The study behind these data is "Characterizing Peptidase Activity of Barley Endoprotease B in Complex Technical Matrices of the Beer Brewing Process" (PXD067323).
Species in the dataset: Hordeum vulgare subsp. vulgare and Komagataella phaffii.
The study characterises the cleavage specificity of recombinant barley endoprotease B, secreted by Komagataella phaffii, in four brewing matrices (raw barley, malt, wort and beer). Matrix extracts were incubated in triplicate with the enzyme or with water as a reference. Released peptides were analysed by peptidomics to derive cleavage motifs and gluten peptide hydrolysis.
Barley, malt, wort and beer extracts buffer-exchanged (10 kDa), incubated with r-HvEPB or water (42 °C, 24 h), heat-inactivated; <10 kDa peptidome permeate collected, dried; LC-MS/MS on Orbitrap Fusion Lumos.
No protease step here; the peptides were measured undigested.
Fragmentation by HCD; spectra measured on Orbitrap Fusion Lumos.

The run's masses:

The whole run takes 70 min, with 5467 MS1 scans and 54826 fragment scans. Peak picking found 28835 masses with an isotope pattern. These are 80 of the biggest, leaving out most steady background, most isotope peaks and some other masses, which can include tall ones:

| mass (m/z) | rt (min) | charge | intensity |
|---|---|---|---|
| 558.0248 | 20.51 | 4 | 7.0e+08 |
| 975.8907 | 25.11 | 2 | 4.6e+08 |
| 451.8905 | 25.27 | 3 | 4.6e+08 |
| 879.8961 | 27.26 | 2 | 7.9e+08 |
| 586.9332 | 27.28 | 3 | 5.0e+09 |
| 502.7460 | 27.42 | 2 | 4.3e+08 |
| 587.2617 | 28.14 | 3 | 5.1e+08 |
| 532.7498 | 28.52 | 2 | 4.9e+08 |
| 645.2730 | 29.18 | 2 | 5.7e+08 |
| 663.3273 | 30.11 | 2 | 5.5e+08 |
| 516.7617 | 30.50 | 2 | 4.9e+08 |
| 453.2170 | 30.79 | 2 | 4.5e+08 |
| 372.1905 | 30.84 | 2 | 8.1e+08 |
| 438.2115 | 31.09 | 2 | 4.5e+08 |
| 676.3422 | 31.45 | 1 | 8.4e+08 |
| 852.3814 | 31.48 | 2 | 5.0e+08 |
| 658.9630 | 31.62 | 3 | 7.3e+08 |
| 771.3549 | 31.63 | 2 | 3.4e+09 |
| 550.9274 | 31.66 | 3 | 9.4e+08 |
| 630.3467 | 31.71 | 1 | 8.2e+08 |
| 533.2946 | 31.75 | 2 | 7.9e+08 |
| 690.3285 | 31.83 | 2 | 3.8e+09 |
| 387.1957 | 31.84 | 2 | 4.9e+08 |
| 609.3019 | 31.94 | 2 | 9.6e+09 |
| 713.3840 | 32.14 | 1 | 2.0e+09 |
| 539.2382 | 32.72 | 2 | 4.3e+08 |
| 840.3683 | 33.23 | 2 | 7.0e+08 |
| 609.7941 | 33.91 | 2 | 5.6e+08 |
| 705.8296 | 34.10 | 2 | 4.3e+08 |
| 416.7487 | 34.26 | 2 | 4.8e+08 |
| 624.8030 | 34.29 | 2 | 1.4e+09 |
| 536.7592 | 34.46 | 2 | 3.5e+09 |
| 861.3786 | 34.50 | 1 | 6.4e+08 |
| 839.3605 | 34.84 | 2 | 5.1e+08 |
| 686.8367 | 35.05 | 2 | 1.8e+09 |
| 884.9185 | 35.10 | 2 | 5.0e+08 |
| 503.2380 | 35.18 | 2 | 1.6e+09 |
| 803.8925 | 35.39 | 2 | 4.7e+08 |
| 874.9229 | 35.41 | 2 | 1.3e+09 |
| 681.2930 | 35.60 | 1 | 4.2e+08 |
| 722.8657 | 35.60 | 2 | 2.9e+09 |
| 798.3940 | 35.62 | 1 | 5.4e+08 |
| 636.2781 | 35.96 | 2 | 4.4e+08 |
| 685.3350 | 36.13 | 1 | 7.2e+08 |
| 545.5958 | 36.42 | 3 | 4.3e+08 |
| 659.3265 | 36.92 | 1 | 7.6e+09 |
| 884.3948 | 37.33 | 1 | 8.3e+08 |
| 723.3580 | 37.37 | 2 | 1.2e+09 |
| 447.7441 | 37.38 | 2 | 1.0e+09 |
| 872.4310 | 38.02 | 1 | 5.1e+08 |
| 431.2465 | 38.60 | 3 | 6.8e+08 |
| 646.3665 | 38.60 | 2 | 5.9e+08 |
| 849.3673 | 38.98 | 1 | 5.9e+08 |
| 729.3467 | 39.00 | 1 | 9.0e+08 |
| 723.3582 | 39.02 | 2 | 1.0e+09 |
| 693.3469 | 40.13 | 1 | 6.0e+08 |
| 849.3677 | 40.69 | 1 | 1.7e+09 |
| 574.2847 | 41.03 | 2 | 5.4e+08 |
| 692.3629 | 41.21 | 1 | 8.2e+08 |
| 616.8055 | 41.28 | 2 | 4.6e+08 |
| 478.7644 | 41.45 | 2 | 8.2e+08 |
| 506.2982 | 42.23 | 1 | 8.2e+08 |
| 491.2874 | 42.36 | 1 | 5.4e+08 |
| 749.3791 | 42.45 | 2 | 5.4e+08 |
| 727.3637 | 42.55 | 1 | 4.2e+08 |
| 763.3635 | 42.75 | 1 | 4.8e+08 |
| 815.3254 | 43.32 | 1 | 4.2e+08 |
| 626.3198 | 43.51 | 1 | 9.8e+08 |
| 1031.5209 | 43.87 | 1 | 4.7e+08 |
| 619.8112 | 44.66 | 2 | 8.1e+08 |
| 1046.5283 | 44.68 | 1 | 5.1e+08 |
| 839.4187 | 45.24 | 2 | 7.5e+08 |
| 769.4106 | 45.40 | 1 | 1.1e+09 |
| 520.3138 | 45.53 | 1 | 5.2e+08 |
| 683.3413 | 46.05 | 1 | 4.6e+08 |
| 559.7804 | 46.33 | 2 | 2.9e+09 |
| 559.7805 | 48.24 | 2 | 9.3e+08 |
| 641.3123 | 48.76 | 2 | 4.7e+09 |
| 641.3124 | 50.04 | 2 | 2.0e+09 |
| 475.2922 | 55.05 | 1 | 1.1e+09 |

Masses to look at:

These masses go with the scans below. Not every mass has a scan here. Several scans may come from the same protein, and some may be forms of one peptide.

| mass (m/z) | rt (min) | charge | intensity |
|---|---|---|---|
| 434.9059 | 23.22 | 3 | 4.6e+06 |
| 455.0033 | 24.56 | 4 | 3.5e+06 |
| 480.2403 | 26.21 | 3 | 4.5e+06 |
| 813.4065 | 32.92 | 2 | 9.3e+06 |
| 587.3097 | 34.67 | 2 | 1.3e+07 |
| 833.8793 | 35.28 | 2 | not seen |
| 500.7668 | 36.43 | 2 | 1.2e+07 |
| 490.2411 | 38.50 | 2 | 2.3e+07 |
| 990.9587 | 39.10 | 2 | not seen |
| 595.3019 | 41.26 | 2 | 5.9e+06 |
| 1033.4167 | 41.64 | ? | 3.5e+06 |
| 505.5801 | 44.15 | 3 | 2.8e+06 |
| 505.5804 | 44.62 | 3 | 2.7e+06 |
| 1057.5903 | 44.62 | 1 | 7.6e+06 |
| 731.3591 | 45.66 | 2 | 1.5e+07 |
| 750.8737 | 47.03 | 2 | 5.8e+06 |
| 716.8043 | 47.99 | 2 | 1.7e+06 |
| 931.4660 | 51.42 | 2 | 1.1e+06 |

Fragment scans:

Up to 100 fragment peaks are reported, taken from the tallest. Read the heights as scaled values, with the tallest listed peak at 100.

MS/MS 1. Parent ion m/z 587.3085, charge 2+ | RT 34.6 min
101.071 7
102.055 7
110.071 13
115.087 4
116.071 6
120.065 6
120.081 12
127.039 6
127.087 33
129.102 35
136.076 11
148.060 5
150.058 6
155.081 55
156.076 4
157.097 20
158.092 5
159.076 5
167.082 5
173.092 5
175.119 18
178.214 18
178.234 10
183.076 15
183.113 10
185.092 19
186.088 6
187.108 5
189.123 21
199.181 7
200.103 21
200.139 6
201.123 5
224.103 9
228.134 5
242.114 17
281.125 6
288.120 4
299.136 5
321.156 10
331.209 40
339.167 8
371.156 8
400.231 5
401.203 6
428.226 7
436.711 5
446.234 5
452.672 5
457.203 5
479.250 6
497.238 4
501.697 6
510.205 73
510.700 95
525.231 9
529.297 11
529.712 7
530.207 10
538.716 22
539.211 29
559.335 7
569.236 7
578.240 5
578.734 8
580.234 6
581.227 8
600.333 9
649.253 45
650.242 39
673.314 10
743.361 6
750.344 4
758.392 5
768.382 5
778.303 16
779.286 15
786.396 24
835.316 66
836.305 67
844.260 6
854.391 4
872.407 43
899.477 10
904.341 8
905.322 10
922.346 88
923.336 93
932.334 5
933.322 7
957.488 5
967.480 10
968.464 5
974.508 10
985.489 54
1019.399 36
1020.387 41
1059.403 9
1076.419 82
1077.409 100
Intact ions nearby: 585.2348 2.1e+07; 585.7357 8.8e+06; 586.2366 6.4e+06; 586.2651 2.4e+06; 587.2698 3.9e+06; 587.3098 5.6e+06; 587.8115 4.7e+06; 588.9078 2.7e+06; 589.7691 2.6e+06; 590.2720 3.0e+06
Shortlist:
* AQGEAKSAELIG (leaning)
Source protein: Prohibitin (LOC123395014, F2E048, Hordeum vulgare), if the peptide is right
Assigned peaks:
m/z 189.123: y2+
m/z 974.508: y10+
m/z 200.103: b2+
m/z 457.203: b5+
m/z 743.361: b8+
m/z 872.407: b9+
m/z 436.711: b9++
m/z 985.489: b10+
m/z 899.477: y9-H2O+
m/z 957.488: y10-NH3+
m/z 479.250: y10-NH3++
m/z 183.076: b2-NH3+
m/z 854.391: b9-H2O+
m/z 967.480: b10-H2O+
m/z 968.464: b10-NH3+
m/z 101.071: Imm-Q
m/z 102.055: Imm-E

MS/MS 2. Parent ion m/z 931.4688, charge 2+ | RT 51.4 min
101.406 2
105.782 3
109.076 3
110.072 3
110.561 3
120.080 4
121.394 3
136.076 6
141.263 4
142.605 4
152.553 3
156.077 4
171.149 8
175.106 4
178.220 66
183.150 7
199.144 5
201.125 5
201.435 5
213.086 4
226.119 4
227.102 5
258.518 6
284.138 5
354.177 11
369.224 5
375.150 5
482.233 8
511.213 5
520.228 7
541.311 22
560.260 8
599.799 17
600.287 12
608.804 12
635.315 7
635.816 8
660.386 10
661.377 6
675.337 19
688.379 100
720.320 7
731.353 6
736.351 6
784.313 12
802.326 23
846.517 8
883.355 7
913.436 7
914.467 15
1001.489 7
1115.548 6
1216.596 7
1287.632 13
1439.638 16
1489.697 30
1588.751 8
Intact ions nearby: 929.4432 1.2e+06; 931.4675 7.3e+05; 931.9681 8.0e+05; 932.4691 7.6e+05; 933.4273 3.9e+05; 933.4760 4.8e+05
Shortlist:
* RAEALFPESNTASDVVVG (confident)
Source protein: Subtilisin-like protease (LOC123452355, A0A8I6XSU4, Hordeum vulgare)
Assigned peaks:
m/z 175.106: y2+
m/z 541.311: b5+
m/z 688.379: b6+
m/z 914.467: b8+
m/z 1001.489: b9+
m/z 1115.548: b10+
m/z 1216.596: b11+
m/z 608.804: b11++
m/z 1287.632: b12+
m/z 1489.697: b14+
m/z 1588.751: b15+
m/z 599.799: b11-H2O++
m/z 600.287: b11-NH3++
m/z 635.315: b12-H2O++
m/z 635.816: b12-NH3++
m/z 736.351: b14-H2O++
m/z 660.386: a6+
m/z 171.149: internal VV-CO
m/z 199.144: internal VV
m/z 227.102: internal PE
m/z 375.150: internal TASD
m/z 120.080: Imm-F

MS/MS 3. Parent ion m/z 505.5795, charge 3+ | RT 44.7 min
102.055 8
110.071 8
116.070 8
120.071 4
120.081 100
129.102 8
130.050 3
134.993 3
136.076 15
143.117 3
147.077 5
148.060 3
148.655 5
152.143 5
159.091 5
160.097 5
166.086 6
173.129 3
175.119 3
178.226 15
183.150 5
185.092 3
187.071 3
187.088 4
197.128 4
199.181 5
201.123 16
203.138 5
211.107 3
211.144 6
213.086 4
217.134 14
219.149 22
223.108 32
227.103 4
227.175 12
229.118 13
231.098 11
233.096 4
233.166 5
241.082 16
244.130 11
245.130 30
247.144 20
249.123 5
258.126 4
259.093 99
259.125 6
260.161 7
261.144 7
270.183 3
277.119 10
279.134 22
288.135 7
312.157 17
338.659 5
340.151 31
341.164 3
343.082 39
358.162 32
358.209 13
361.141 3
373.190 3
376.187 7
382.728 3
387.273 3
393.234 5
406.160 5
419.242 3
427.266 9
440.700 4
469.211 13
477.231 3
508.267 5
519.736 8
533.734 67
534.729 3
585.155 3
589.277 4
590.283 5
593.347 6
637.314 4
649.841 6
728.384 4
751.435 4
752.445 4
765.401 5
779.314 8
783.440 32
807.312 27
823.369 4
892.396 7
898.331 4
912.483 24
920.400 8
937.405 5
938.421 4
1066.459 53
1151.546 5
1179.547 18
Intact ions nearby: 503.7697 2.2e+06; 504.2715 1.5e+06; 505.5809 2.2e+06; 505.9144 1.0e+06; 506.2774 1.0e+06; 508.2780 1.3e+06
Shortlist:
* RHVDEGEGGEIIFG (confident)
Source protein: Aspartic proteinase (LOC123450729, A0A287GN26, Hordeum vulgare)
Assigned peaks:
m/z 223.108: y2+
m/z 393.234: b3+
m/z 508.267: b4+
m/z 637.314: b5+
m/z 823.369: b7+
m/z 440.700: b8++
m/z 937.405: b9+
m/z 469.211: b9++
m/z 1066.459: b10+
m/z 533.734: b10++
m/z 1179.547: b11+
m/z 590.283: b11++
m/z 338.659: b6-H2O++
m/z 920.400: b9-NH3+
m/z 1151.546: a11+
m/z 102.055: Imm-E
m/z 110.071: Imm-H
m/z 120.081: Imm-F

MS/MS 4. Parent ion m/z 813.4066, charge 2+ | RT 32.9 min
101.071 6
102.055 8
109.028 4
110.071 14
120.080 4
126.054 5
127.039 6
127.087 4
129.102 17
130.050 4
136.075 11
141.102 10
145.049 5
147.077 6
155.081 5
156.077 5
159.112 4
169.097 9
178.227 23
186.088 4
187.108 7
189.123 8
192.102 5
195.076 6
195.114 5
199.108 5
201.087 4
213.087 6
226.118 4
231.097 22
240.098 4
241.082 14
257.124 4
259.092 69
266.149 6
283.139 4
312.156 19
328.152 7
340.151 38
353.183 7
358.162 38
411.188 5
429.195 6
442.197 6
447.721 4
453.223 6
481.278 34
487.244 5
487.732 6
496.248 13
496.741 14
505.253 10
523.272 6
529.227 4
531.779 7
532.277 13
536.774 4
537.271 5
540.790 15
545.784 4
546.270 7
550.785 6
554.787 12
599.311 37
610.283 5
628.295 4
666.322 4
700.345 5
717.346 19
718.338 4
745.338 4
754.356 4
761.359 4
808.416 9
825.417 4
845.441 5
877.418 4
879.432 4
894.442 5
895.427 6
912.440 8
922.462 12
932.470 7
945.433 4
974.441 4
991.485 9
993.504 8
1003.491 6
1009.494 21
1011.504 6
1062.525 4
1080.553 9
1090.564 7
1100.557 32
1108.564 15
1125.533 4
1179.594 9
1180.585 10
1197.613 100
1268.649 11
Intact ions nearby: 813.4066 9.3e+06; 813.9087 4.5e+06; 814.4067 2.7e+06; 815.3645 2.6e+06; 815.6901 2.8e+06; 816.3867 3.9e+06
Shortlist:
* EEVAPPASKPTENSVA (confident)
Source protein: MBD domain-containing protein (LOC123399320, A0A8I7B803, Hordeum vulgare)
Assigned peaks:
m/z 189.123: y2+
m/z 717.346: y7+
m/z 845.441: y8+
m/z 932.470: y9+
m/z 1100.557: y11+
m/z 550.785: y11++
m/z 1197.613: y12+
m/z 599.311: y12++
m/z 1268.649: y13+
m/z 259.092: b2+
m/z 358.162: b3+
m/z 429.195: b4+
m/z 1179.594: y12-H2O+
m/z 1180.585: y12-NH3+
m/z 241.082: b2-H2O+
m/z 340.151: b3-H2O+
m/z 411.188: b4-H2O+
m/z 545.784: b11-NH3++
m/z 102.055: a1+
m/z 231.097: a2+
m/z 141.102: internal AP-CO
m/z 159.112: internal SV-CO
m/z 169.097: internal AP
m/z 187.108: internal SV
m/z 195.114: internal PP
m/z 199.108: internal PT
m/z 266.149: internal APP
m/z 328.152: internal PTE
m/z 353.183: internal PPAS
m/z 442.197: internal PTEN
m/z 481.278: internal PPASK
m/z 529.227: internal PTENS
m/z 628.295: internal PTENSV

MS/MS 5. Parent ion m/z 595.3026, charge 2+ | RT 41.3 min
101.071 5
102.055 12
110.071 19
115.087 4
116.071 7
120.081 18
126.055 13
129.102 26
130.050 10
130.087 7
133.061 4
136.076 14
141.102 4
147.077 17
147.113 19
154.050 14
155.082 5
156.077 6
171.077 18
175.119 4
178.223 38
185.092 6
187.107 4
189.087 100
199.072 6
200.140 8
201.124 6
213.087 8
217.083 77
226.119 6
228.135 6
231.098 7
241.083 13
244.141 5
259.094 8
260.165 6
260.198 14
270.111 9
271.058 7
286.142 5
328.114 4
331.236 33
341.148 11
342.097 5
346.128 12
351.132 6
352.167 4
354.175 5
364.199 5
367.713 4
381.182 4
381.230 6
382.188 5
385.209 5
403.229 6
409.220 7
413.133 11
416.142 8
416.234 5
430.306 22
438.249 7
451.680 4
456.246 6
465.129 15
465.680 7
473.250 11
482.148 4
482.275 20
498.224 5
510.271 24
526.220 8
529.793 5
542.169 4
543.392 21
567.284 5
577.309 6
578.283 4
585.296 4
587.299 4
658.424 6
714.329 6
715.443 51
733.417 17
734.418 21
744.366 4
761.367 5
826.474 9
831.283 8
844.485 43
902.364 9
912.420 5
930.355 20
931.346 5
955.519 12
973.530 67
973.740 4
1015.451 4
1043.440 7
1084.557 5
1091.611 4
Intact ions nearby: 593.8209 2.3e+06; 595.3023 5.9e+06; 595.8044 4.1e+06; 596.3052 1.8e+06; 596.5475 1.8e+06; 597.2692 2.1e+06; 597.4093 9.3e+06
Shortlist:
* SEEEGDIVALK (confident)
Source protein: Aspartic proteinase (LOC123450729, A0A287GN26, Hordeum vulgare)
Assigned peaks:
m/z 147.113: y1+
m/z 260.198: y2+
m/z 331.236: y3+
m/z 430.306: y4+
m/z 543.392: y5+
m/z 658.424: y6+
m/z 715.443: y7+
m/z 844.485: y8+
m/z 973.530: y9+
m/z 217.083: b2+
m/z 346.128: b3+
m/z 129.102: y1-H2O+
m/z 130.087: y1-NH3+
m/z 826.474: y8-H2O+
m/z 955.519: y9-H2O+
m/z 1084.557: y10-H2O+
m/z 199.072: b2-H2O+
m/z 328.114: b3-H2O+
m/z 189.087: a2+
m/z 231.098: internal EE-CO
m/z 241.083: internal EE-H2O
m/z 259.094: internal EE
m/z 286.142: internal GDI
m/z 385.209: internal GDIV
m/z 102.055: Imm-E

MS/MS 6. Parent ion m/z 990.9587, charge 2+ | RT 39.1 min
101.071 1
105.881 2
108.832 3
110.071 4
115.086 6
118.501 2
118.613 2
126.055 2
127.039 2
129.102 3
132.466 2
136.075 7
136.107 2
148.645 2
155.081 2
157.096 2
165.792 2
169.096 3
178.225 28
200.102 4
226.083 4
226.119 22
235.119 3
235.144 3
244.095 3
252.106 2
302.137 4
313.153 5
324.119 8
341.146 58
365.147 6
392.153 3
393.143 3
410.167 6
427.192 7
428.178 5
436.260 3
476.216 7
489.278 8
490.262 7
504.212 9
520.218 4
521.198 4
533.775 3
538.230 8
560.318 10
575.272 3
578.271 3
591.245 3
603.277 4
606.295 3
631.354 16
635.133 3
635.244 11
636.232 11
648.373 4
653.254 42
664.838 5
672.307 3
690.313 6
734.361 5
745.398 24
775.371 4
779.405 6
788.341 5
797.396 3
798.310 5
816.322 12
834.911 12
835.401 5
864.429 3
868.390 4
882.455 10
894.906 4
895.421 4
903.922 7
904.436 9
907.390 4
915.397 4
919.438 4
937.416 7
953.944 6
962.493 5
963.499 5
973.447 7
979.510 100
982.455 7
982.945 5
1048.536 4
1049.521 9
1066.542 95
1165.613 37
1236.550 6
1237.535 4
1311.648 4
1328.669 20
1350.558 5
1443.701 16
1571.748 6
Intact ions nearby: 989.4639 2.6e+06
Shortlist:
* [-17.0265]-QNSPQDYVSPHNAARSAVG (confident)
Source protein: SCP domain-containing protein (LOC123410536, A0A8I7BDM1, Hordeum vulgare)
Assigned peaks:
m/z 489.278: y5+
m/z 560.318: y6+
m/z 631.354: y7+
m/z 745.398: y8+
m/z 882.455: y9+
m/z 979.510: y10+
m/z 490.262: y10++
m/z 1066.542: y11+
m/z 533.775: y11++
m/z 1165.613: y12+
m/z 1328.669: y13+
m/z 664.838: y13++
m/z 1443.701: y14+
m/z 1571.748: y15+
m/z 834.911: y16++
m/z 226.083: b2+
m/z 410.167: b4+
m/z 538.230: b5+
m/z 653.254: b6+
m/z 816.322: b7+
m/z 915.397: b8+
m/z 1236.550: b11+
m/z 1350.558: b12+
m/z 868.390: b16++
m/z 903.922: b17++
m/z 157.096: y2-H2O+
m/z 962.493: y10-NH3+
m/z 1048.536: y11-H2O+
m/z 1049.521: y11-NH3+
m/z 1311.648: y13-NH3+
m/z 392.153: b4-H2O+
m/z 393.143: b4-NH3+
m/z 520.218: b5-H2O+
m/z 521.198: b5-NH3+
m/z 635.244: b6-H2O+
m/z 636.232: b6-NH3+
m/z 798.310: b7-H2O+
m/z 894.906: b17-H2O++
m/z 982.455: precursor-NH3++
m/z 226.119: internal PQ
m/z 235.119: internal PH
m/z 244.095: internal QD
m/z 313.153: internal SPQ
m/z 341.146: internal PQD
m/z 427.192: internal NSPQ
m/z 428.178: internal SPQD
m/z 504.212: internal PQDY
m/z 603.277: internal PQDYV
m/z 690.313: internal PQDYVS
m/z 101.071: Imm-Q
m/z 110.071: Imm-H
m/z 136.075: Imm-Y
m/z 963.499: y10-NH3+ 13C

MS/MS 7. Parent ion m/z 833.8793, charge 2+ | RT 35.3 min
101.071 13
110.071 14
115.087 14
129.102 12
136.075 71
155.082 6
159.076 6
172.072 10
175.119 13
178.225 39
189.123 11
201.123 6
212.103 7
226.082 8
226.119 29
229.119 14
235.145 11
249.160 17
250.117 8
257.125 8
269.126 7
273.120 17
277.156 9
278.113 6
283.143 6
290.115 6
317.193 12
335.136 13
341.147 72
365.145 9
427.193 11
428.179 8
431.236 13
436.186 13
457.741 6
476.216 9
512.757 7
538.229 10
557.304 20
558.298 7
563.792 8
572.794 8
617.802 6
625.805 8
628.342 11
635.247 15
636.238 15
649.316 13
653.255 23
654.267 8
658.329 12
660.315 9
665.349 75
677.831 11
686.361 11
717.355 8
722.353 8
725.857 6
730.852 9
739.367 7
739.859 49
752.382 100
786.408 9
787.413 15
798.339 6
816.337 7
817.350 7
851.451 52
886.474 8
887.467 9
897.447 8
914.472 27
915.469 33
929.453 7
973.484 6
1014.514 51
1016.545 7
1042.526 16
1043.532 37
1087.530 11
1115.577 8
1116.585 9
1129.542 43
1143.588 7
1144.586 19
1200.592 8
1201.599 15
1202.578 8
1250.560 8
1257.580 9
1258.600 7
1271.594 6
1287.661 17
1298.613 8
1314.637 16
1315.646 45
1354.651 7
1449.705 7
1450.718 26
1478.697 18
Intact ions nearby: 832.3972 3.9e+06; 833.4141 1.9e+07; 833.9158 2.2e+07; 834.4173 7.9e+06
Compared with scan 6, this peptide measures about 314.16 Da lighter. Recurring here: that scan's b2+, b5+ and b6+. Shifted by that mass: scan 6's y5+ to 175.119 (y1+ here), y7+ to 317.193 (y3+ here), y8+ to 431.236 (y4+ here), y10+ to 665.349 (y6+ here), y11+ to 752.382 (y7+ here).
Shortlist:
* [-17.0265]-QNSPQDYVSPHNAAR (fairly confident)
Source protein: SCP domain-containing protein (LOC123410536, A0A8I7BDM1, Hordeum vulgare)
Assigned peaks:
m/z 175.119: y1+
m/z 317.193: y3+
m/z 431.236: y4+
m/z 665.349: y6+
m/z 752.382: y7+
m/z 851.451: y8+
m/z 1014.514: y9+
m/z 1129.542: y10+
m/z 1354.651: y12+
m/z 677.831: y12++
m/z 226.082: b2+
m/z 538.229: b5+
m/z 653.255: b6+
m/z 635.247: b6-H2O+
m/z 257.125: internal NAA
m/z 341.147: internal PQD
m/z 427.193: internal NSPQ
m/z 428.179: internal SPQD
m/z 101.071: Imm-Q
m/z 110.071: Imm-H
m/z 136.075: Imm-Y

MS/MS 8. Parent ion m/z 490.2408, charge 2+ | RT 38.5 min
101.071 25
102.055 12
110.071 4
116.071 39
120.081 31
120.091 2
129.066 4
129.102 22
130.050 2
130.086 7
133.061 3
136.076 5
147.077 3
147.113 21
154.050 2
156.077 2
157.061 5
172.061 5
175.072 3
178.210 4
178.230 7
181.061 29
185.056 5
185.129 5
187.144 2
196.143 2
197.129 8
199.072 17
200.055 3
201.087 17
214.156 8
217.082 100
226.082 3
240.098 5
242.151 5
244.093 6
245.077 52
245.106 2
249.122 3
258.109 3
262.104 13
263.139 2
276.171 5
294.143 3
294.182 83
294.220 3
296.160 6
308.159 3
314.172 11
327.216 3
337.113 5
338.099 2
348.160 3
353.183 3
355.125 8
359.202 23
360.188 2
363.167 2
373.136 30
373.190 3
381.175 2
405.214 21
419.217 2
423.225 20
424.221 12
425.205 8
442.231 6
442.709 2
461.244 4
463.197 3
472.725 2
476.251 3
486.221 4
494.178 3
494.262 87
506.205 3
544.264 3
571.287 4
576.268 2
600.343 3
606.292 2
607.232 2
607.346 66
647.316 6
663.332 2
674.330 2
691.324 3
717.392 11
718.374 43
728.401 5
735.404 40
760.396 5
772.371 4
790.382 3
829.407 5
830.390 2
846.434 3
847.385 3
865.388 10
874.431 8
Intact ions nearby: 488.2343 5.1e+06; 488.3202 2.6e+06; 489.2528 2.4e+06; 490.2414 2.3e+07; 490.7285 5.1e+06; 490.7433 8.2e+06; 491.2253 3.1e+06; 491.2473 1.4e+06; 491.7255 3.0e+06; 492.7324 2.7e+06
Shortlist:
* DEQIAEFK (confident)
Source protein: a variant or close relative of Predicted protein (LOC123443486, F2CQ91, Hordeum vulgare)
Assigned peaks:
m/z 147.113: y1+
m/z 294.182: y2+
m/z 423.225: y3+
m/z 494.262: y4+
m/z 607.346: y5+
m/z 735.404: y6+
m/z 245.077: b2+
m/z 373.136: b3+
m/z 486.221: b4+
m/z 129.102: y1-H2O+
m/z 130.086: y1-NH3+
m/z 276.171: y2-H2O+
m/z 405.214: y3-H2O+
m/z 476.251: y4-H2O+
m/z 717.392: y6-H2O+
m/z 718.374: y6-NH3+
m/z 359.202: y6-H2O++
m/z 846.434: y7-H2O+
m/z 355.125: b3-H2O+
m/z 217.082: a2+
m/z 185.129: internal IA
m/z 201.087: internal AE
m/z 214.156: internal QI-CO
m/z 240.098: internal EQ-H2O
m/z 242.151: internal QI
m/z 258.109: internal EQ
m/z 296.160: internal IAE-H2O
m/z 314.172: internal IAE
m/z 442.231: internal EQIA
m/z 461.244: internal IAEF
m/z 101.071: Imm-Q
m/z 102.055: Imm-E
m/z 120.081: Imm-F

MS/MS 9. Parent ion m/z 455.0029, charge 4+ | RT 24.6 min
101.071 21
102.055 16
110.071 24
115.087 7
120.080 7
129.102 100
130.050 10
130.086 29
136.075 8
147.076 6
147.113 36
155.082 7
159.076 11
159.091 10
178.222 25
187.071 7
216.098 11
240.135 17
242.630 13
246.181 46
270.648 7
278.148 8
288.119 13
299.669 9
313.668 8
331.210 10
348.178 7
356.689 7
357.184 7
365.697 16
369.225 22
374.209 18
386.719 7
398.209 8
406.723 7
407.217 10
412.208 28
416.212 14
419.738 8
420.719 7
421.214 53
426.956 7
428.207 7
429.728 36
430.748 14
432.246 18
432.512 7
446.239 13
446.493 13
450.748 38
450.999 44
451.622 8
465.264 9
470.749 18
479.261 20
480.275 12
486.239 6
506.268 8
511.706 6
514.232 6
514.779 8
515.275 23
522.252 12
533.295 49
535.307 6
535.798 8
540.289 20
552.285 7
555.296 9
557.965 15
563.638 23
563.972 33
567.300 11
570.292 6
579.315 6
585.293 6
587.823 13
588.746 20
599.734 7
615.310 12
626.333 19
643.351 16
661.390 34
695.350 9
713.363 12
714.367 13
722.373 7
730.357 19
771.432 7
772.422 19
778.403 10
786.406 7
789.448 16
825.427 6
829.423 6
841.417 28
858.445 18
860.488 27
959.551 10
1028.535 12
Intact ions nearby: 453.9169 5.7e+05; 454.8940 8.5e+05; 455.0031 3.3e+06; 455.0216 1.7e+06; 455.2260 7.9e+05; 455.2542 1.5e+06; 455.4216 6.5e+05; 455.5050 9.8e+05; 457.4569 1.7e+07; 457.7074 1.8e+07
Shortlist:
* KTRDAASQVAQKTGEVK (confident)
Source protein: Uncharacterized protein (A0A8I6WEQ3, Hordeum vulgare)
Assigned peaks:
m/z 147.113: y1+
m/z 246.181: y2+
m/z 432.246: y4+
m/z 533.295: y5+
m/z 661.390: y6+
m/z 789.448: y7+
m/z 860.488: y8+
m/z 430.748: y8++
m/z 959.551: y9+
m/z 480.275: y9++
m/z 587.823: y11++
m/z 563.638: y16+++
m/z 643.351: b6+
m/z 365.697: b7++
m/z 858.445: b8+
m/z 429.728: b8++
m/z 479.261: b9++
m/z 1028.535: b10+
m/z 514.779: b10++
m/z 786.406: b15++
m/z 129.102: y1-H2O+
m/z 130.086: y1-NH3+
m/z 515.275: y5-H2O+
m/z 771.432: y7-H2O+
m/z 772.422: y7-NH3+
m/z 386.719: y7-NH3++
m/z 535.307: y10-H2O++
m/z 535.798: y10-NH3++
m/z 579.315: y11-NH3++
m/z 369.225: b3-NH3+
m/z 242.630: b4-NH3++
m/z 555.296: b5-NH3+
m/z 278.148: b5-NH3++
m/z 626.333: b6-NH3+
m/z 313.668: b6-NH3++
m/z 713.363: b7-NH3+
m/z 356.689: b7-H2O++
m/z 357.184: b7-NH3++
m/z 841.417: b8-NH3+
m/z 420.719: b8-H2O++
m/z 421.214: b8-NH3++
m/z 470.749: b9-NH3++
m/z 506.268: b10-NH3++
m/z 570.292: b11-NH3++
m/z 450.748: precursor-NH3++++
m/z 159.076: internal AS
m/z 187.071: internal DA
m/z 216.098: internal SQ
m/z 288.119: internal TGE
m/z 416.212: internal KTGE
m/z 101.071: Imm-Q
m/z 102.055: Imm-E
m/z 450.999: precursor-NH3++++ 13C
m/z 563.972: y16+++ 13C

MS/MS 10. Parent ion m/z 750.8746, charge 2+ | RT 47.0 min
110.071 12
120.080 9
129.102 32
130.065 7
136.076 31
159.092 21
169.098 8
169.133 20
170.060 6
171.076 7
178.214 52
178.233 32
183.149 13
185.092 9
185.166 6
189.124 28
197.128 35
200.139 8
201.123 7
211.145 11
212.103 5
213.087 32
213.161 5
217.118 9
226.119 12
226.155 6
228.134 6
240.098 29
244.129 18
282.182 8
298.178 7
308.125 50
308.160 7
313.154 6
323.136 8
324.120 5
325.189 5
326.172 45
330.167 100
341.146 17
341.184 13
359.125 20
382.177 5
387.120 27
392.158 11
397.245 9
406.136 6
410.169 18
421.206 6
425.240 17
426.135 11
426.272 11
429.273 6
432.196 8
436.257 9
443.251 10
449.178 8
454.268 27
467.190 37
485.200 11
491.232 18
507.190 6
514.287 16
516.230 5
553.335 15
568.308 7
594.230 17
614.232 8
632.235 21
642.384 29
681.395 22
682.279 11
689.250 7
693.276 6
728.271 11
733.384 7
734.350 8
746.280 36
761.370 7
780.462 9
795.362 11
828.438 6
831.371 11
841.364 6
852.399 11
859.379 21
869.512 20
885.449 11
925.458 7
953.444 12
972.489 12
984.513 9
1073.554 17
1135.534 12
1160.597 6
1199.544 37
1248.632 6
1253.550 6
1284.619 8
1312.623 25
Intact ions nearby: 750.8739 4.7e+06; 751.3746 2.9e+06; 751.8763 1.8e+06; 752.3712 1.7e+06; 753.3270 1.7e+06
Shortlist:
* [-17.0265]-QQTSGM[+15.9949]GGIKPDLVA (confident)
Source protein: Non-specific lipid-transfer protein (Ltp6, Q5UNP2, Hordeum vulgare)
Assigned peaks:
m/z 189.124: y2+
m/z 514.287: y5+
m/z 642.384: y6+
m/z 869.512: y9+
m/z 1160.597: y12+
m/z 240.098: b2+
m/z 341.146: b3+
m/z 485.200: b5+
m/z 632.235: b6+
m/z 689.250: b7+
m/z 746.280: b8+
m/z 1199.544: b12+
m/z 1312.623: b13+
m/z 323.136: b3-H2O+
m/z 324.120: b3-NH3+
m/z 410.169: b4-H2O+
m/z 467.190: b5-H2O+
m/z 682.279: b8-CH4SO+
m/z 728.271: b8-H2O+
m/z 795.362: b9-CH4SO+
m/z 1135.534: b12-CH4SO+
m/z 212.103: a2+
m/z 313.154: a3+
m/z 1284.619: a13+
m/z 228.134: internal GGI
m/z 326.172: internal PDL
m/z 341.184: internal KPD
m/z 425.240: internal PDLV
m/z 454.268: internal IKPD

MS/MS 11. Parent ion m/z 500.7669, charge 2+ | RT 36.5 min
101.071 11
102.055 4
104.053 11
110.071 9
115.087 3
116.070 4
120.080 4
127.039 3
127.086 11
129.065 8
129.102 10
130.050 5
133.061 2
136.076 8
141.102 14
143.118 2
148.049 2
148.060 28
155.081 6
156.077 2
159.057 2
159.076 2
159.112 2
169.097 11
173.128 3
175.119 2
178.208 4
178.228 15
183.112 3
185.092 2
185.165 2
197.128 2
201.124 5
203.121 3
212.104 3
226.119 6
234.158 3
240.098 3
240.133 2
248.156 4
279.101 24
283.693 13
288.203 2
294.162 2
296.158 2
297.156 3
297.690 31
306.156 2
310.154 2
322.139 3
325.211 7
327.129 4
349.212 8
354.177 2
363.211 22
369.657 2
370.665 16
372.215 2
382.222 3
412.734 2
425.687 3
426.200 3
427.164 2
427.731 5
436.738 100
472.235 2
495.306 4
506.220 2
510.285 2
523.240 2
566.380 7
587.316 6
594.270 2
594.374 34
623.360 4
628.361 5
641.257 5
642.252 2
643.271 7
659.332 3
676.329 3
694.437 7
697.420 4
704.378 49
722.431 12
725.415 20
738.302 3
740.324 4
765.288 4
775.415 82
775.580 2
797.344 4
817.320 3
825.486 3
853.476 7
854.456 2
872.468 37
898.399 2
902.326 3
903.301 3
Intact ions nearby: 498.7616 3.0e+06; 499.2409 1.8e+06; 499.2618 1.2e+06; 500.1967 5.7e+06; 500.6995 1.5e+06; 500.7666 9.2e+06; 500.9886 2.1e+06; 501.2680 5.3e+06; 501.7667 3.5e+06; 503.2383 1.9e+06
Shortlist:
* GAPAGRIVME (fairly confident)
Source protein: Peptidyl-prolyl cis-trans isomerase (LOC123402860, A0A8I6Y1Y4, Hordeum vulgare)
Assigned peaks:
m/z 148.060: y1+
m/z 279.101: y2+
m/z 704.378: y6+
m/z 775.415: y7+
m/z 872.468: y8+
m/z 436.738: y8++
m/z 129.065: b2+
m/z 226.119: b3+
m/z 297.156: b4+
m/z 354.177: b5+
m/z 510.285: b6+
m/z 623.360: b7+
m/z 722.431: b8+
m/z 853.476: b9+
m/z 130.050: y1-H2O+
m/z 854.456: y8-H2O+
m/z 427.731: y8-H2O++
m/z 101.071: a2+
m/z 694.437: a8+
m/z 141.102: internal AP-CO
m/z 169.097: internal AP
m/z 240.133: internal APA
m/z 382.222: internal PAGR
m/z 495.306: internal PAGRI
m/z 594.374: internal PAGRIV
m/z 102.055: Imm-E
m/z 104.053: Imm-M

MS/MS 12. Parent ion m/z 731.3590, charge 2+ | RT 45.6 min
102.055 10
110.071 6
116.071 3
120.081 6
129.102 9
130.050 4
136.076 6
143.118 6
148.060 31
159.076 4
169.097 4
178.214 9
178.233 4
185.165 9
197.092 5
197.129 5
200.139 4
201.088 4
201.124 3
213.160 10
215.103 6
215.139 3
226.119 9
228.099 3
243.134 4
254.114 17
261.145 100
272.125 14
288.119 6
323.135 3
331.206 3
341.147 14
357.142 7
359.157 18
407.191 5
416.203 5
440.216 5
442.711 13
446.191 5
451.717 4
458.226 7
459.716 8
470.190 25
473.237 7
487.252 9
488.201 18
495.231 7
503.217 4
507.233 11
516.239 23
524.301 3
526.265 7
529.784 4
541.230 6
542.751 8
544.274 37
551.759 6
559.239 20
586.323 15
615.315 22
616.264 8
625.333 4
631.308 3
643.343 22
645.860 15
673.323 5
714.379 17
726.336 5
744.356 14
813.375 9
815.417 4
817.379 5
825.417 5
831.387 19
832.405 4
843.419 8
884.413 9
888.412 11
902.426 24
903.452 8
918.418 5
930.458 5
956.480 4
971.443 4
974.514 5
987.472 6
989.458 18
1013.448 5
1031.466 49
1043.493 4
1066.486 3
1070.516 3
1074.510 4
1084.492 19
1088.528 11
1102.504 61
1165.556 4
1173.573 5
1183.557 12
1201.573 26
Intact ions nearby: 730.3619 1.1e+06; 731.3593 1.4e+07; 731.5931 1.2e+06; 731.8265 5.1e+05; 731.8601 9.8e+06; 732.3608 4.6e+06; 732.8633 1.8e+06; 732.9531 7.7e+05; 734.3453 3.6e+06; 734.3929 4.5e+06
Shortlist:
* [+42.0106]-ATGSEAGKSAEAVLE (confident)
Source protein: lactoylglutathione lyase (LOC123407128, F2CQP8, Hordeum vulgare)
Assigned peaks:
m/z 148.060: y1+
m/z 261.145: y2+
m/z 974.514: y10+
m/z 215.103: b2+
m/z 272.125: b3+
m/z 359.157: b4+
m/z 488.201: b5+
m/z 559.239: b6+
m/z 616.264: b7+
m/z 744.356: b8+
m/z 831.387: b9+
m/z 902.426: b10+
m/z 451.717: b10++
m/z 1031.466: b11+
m/z 516.239: b11++
m/z 1102.504: b12+
m/z 551.759: b12++
m/z 1201.573: b13+
m/z 130.050: y1-H2O+
m/z 243.134: y2-H2O+
m/z 1173.573: y12-NH3+
m/z 197.092: b2-H2O+
m/z 254.114: b3-H2O+
m/z 341.147: b4-H2O+
m/z 470.190: b5-H2O+
m/z 541.230: b6-H2O+
m/z 813.375: b9-H2O+
m/z 407.191: b9-H2O++
m/z 884.413: b10-H2O+
m/z 442.711: b10-H2O++
m/z 1013.448: b11-H2O+
m/z 507.233: b11-H2O++
m/z 1084.492: b12-H2O+
m/z 542.751: b12-H2O++
m/z 1183.557: b13-H2O+
m/z 1074.510: a12+
m/z 159.076: internal TG
m/z 185.165: internal VL-CO
m/z 201.088: internal EA
m/z 213.160: internal VL
m/z 288.119: internal SEA
m/z 102.055: Imm-E

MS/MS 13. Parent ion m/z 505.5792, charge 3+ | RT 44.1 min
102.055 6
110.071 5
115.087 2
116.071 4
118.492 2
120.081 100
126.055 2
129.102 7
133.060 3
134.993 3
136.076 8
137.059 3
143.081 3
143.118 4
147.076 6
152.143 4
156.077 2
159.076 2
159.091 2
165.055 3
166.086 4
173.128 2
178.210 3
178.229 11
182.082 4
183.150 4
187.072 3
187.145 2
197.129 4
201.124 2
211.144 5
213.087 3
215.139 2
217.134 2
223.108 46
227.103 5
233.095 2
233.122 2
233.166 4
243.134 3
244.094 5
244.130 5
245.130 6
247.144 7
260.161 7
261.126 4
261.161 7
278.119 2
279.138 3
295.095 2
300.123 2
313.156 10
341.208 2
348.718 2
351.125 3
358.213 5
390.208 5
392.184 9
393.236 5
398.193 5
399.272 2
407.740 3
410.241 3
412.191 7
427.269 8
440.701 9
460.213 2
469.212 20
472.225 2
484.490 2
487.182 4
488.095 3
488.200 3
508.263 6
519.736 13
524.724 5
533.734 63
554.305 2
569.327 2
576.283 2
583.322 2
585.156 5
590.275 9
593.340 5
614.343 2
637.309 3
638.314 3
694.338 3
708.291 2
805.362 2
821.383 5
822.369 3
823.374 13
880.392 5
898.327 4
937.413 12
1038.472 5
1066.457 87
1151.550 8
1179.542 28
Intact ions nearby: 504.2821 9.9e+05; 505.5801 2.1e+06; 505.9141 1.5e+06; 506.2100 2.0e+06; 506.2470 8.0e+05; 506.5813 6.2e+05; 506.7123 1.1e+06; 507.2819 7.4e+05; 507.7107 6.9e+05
The same precursor as scan 3. Recurring here: scan 3's b8++, b9+, b9++, b10+, b10++, b11+, b11++ and y2+.
Shortlist:
* RHVDEGEGGEIIFG (confident)
Source protein: Aspartic proteinase (LOC123450729, A0A287GN26, Hordeum vulgare)
Assigned peaks:
m/z 223.108: y2+
m/z 393.236: b3+
m/z 508.263: b4+
m/z 637.309: b5+
m/z 694.338: b6+
m/z 823.374: b7+
m/z 412.191: b7++
m/z 880.392: b8+
m/z 440.701: b8++
m/z 937.413: b9+
m/z 469.212: b9++
m/z 1066.457: b10+
m/z 533.734: b10++
m/z 1179.542: b11+
m/z 590.275: b11++
m/z 805.362: b7-H2O+
m/z 524.724: b10-H2O++
m/z 1151.550: a11+
m/z 159.076: internal EG-CO
m/z 187.072: internal EG
m/z 215.139: internal EI-CO
m/z 233.166: internal IF-CO
m/z 243.134: internal EI
m/z 244.094: internal GEG
m/z 261.161: internal IF
m/z 102.055: Imm-E
m/z 110.071: Imm-H
m/z 120.081: Imm-F

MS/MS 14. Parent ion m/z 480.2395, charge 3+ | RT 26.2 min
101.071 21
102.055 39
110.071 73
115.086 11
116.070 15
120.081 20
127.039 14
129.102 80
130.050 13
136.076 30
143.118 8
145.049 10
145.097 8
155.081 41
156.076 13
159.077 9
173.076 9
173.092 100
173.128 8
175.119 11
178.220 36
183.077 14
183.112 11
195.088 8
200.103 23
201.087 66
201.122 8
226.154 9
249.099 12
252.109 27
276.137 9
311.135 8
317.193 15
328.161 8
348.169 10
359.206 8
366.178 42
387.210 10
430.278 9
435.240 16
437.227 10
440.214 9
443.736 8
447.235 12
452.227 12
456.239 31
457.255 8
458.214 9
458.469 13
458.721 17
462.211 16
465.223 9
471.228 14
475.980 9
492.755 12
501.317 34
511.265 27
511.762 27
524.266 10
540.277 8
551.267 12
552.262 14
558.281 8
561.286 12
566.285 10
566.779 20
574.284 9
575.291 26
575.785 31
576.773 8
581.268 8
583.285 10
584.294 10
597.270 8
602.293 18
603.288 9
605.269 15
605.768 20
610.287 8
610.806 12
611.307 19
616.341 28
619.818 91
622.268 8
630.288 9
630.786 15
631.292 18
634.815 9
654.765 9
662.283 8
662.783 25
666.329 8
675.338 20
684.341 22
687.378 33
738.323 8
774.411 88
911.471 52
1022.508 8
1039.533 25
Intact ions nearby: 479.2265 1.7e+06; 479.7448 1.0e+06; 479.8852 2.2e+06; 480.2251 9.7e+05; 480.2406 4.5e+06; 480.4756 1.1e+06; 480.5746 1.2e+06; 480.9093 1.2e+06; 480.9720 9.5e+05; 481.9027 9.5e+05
Shortlist:
* AEAQQHSADAIRAA (confident)
Source protein: Uncharacterized protein (A0A8I6WEQ3, Hordeum vulgare)
Assigned peaks:
m/z 317.193: y3+
m/z 430.278: y4+
m/z 501.317: y5+
m/z 616.341: y6+
m/z 687.378: y7+
m/z 774.411: y8+
m/z 911.471: y9+
m/z 456.239: y9++
m/z 1039.533: y10+
m/z 584.294: y11++
m/z 619.818: y12++
m/z 684.341: y13++
m/z 201.087: b2+
m/z 675.338: b13++
m/z 447.235: y9-H2O++
m/z 1022.508: y10-NH3+
m/z 511.265: y10-H2O++
m/z 511.762: y10-NH3++
m/z 575.291: y11-H2O++
m/z 575.785: y11-NH3++
m/z 610.806: y12-H2O++
m/z 611.307: y12-NH3++
m/z 183.077: b2-H2O+
m/z 631.292: b12-NH3++
m/z 666.329: b13-H2O++
m/z 173.092: a2+
m/z 159.077: internal SA
m/z 200.103: internal AQ
m/z 328.161: internal AQQ
m/z 465.223: internal AQQH
m/z 101.071: Imm-Q
m/z 102.055: Imm-E
m/z 110.071: Imm-H

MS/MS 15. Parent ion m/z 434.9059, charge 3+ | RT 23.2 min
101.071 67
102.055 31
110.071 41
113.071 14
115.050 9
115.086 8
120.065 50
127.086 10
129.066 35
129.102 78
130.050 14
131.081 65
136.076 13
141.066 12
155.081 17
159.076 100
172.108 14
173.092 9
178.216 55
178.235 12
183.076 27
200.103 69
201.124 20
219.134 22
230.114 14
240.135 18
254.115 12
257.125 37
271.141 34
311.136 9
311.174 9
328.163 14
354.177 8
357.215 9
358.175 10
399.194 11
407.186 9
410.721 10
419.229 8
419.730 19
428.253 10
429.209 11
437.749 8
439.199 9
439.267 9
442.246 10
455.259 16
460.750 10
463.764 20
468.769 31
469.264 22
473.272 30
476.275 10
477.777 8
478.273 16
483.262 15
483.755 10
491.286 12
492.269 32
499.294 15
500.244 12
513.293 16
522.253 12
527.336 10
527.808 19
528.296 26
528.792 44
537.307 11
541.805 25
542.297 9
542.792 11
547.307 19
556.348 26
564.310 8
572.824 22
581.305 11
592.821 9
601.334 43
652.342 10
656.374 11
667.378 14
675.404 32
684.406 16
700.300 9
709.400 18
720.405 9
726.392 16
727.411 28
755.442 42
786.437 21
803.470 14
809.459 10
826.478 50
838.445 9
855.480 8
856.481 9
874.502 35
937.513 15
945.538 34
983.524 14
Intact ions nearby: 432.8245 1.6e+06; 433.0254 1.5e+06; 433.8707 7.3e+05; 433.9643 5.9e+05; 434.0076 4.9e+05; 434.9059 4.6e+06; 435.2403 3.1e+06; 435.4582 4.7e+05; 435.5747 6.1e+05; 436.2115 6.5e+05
Shortlist:
* TGAQAAQKAKEVT (confident)
Source protein: Uncharacterized protein (A0A8I6WEQ3, Hordeum vulgare)
Assigned peaks:
m/z 120.065: y1+
m/z 219.134: y2+
m/z 476.275: y4+
m/z 547.307: y5+
m/z 675.404: y6+
m/z 803.470: y7+
m/z 874.502: y8+
m/z 437.749: y8++
m/z 945.538: y9+
m/z 473.272: y9++
m/z 537.307: y10++
m/z 572.824: y11++
m/z 601.334: y12++
m/z 159.076: b2+
m/z 230.114: b3+
m/z 358.175: b4+
m/z 429.209: b5+
m/z 500.244: b6+
m/z 478.273: b10++
m/z 542.792: b11++
m/z 102.055: y1-H2O+
m/z 201.124: y2-H2O+
m/z 786.437: y7-NH3+
m/z 856.481: y8-H2O+
m/z 528.296: y10-H2O++
m/z 528.792: y10-NH3++
m/z 564.310: y11-NH3++
m/z 592.821: y12-NH3++
m/z 141.066: b2-H2O+
m/z 937.513: b10-H2O+
m/z 469.264: b10-H2O++
m/z 131.081: a2+
m/z 257.125: internal GAQ
m/z 271.141: internal AQA
m/z 328.163: internal GAQA
m/z 357.215: internal KEV
m/z 428.253: internal AKEV
m/z 101.071: Imm-Q

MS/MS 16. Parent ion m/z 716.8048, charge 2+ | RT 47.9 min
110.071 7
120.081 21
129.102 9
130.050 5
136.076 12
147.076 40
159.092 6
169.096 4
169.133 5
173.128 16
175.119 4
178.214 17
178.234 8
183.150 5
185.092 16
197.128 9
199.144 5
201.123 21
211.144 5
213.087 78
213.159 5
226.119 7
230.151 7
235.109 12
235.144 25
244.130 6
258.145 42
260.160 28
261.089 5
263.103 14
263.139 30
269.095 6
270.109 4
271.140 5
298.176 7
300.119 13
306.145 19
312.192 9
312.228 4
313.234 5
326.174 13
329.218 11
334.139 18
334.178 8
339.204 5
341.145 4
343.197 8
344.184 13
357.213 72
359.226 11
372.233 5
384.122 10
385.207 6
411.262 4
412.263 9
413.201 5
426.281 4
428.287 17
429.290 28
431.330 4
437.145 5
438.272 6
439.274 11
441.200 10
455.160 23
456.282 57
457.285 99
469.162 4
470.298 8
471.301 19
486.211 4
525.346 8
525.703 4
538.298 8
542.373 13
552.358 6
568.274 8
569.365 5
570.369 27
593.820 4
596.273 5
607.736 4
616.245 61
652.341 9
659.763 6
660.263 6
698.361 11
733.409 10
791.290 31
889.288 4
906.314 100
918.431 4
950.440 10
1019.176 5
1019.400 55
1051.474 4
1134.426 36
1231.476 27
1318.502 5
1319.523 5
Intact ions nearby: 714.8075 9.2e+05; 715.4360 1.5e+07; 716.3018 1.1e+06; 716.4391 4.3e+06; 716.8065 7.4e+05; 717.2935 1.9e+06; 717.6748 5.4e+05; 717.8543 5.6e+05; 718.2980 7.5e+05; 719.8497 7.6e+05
Shortlist: unknown

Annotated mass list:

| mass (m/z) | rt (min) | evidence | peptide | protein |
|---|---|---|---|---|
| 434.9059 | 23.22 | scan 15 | TGAQAAQKAKEVT | Uncharacterized protein (A0A8I6WEQ3) |
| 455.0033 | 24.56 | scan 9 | KTRDAASQVAQKTGEVK | Uncharacterized protein (A0A8I6WEQ3) |
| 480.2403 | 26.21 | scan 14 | AEAQQHSADAIRAA | Uncharacterized protein (A0A8I6WEQ3) |
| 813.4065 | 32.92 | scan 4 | EEVAPPASKPTENSVA | MBD domain-containing protein (A0A8I7B803) |
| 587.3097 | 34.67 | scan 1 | AQGEAKSAELIG (uncertain) | Prohibitin (F2E048), if the peptide is right |
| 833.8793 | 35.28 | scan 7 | [-17.0265]-QNSPQDYVSPHNAAR | SCP domain-containing protein (A0A8I7BDM1) |
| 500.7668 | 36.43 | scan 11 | GAPAGRIVME | Peptidyl-prolyl cis-trans isomerase (A0A8I6Y1Y4) |
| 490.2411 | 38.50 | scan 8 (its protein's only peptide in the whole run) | DEQIAEFK | a variant or close relative of Predicted protein (F2CQ91) (rests on one peptide) |
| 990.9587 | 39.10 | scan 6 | [-17.0265]-QNSPQDYVSPHNAARSAVG | SCP domain-containing protein (A0A8I7BDM1) |
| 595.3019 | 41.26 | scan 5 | SEEEGDIVALK | Aspartic proteinase (A0A287GN26) |
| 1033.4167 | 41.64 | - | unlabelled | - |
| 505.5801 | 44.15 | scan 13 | RHVDEGEGGEIIFG | Aspartic proteinase (A0A287GN26) |
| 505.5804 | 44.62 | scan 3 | RHVDEGEGGEIIFG | Aspartic proteinase (A0A287GN26) |
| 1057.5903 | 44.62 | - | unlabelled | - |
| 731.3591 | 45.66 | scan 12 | [+42.0106]-ATGSEAGKSAEAVLE | lactoylglutathione lyase (F2CQP8) |
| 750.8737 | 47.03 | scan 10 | [-17.0265]-QQTSGM[+15.9949]GGIKPDLVA | Ltp6 |
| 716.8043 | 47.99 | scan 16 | unlabelled | - |
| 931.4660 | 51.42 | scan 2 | RAEALFPESNTASDVVVG | Subtilisin-like protease (A0A8I6XSU4) |

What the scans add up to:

- Scans 3, 5 and 13: 2 peptides of Aspartic proteinase (LOC123450729, A0A287GN26, Hordeum vulgare). These scans cover residues 67-77 and 228-241 of its 508 residues.
- Scans 6 and 7: 2 peptides of SCP domain-containing protein (LOC123410536, A0A8I7BDM1, Hordeum vulgare). These scans cover residues 25-43 of its 164 residues.
- Scans 9, 14 and 15: 3 peptides of Uncharacterized protein (A0A8I6WEQ3, Hordeum vulgare). These scans cover residues 32-45, 403-415 and 600-616 of its 704 residues.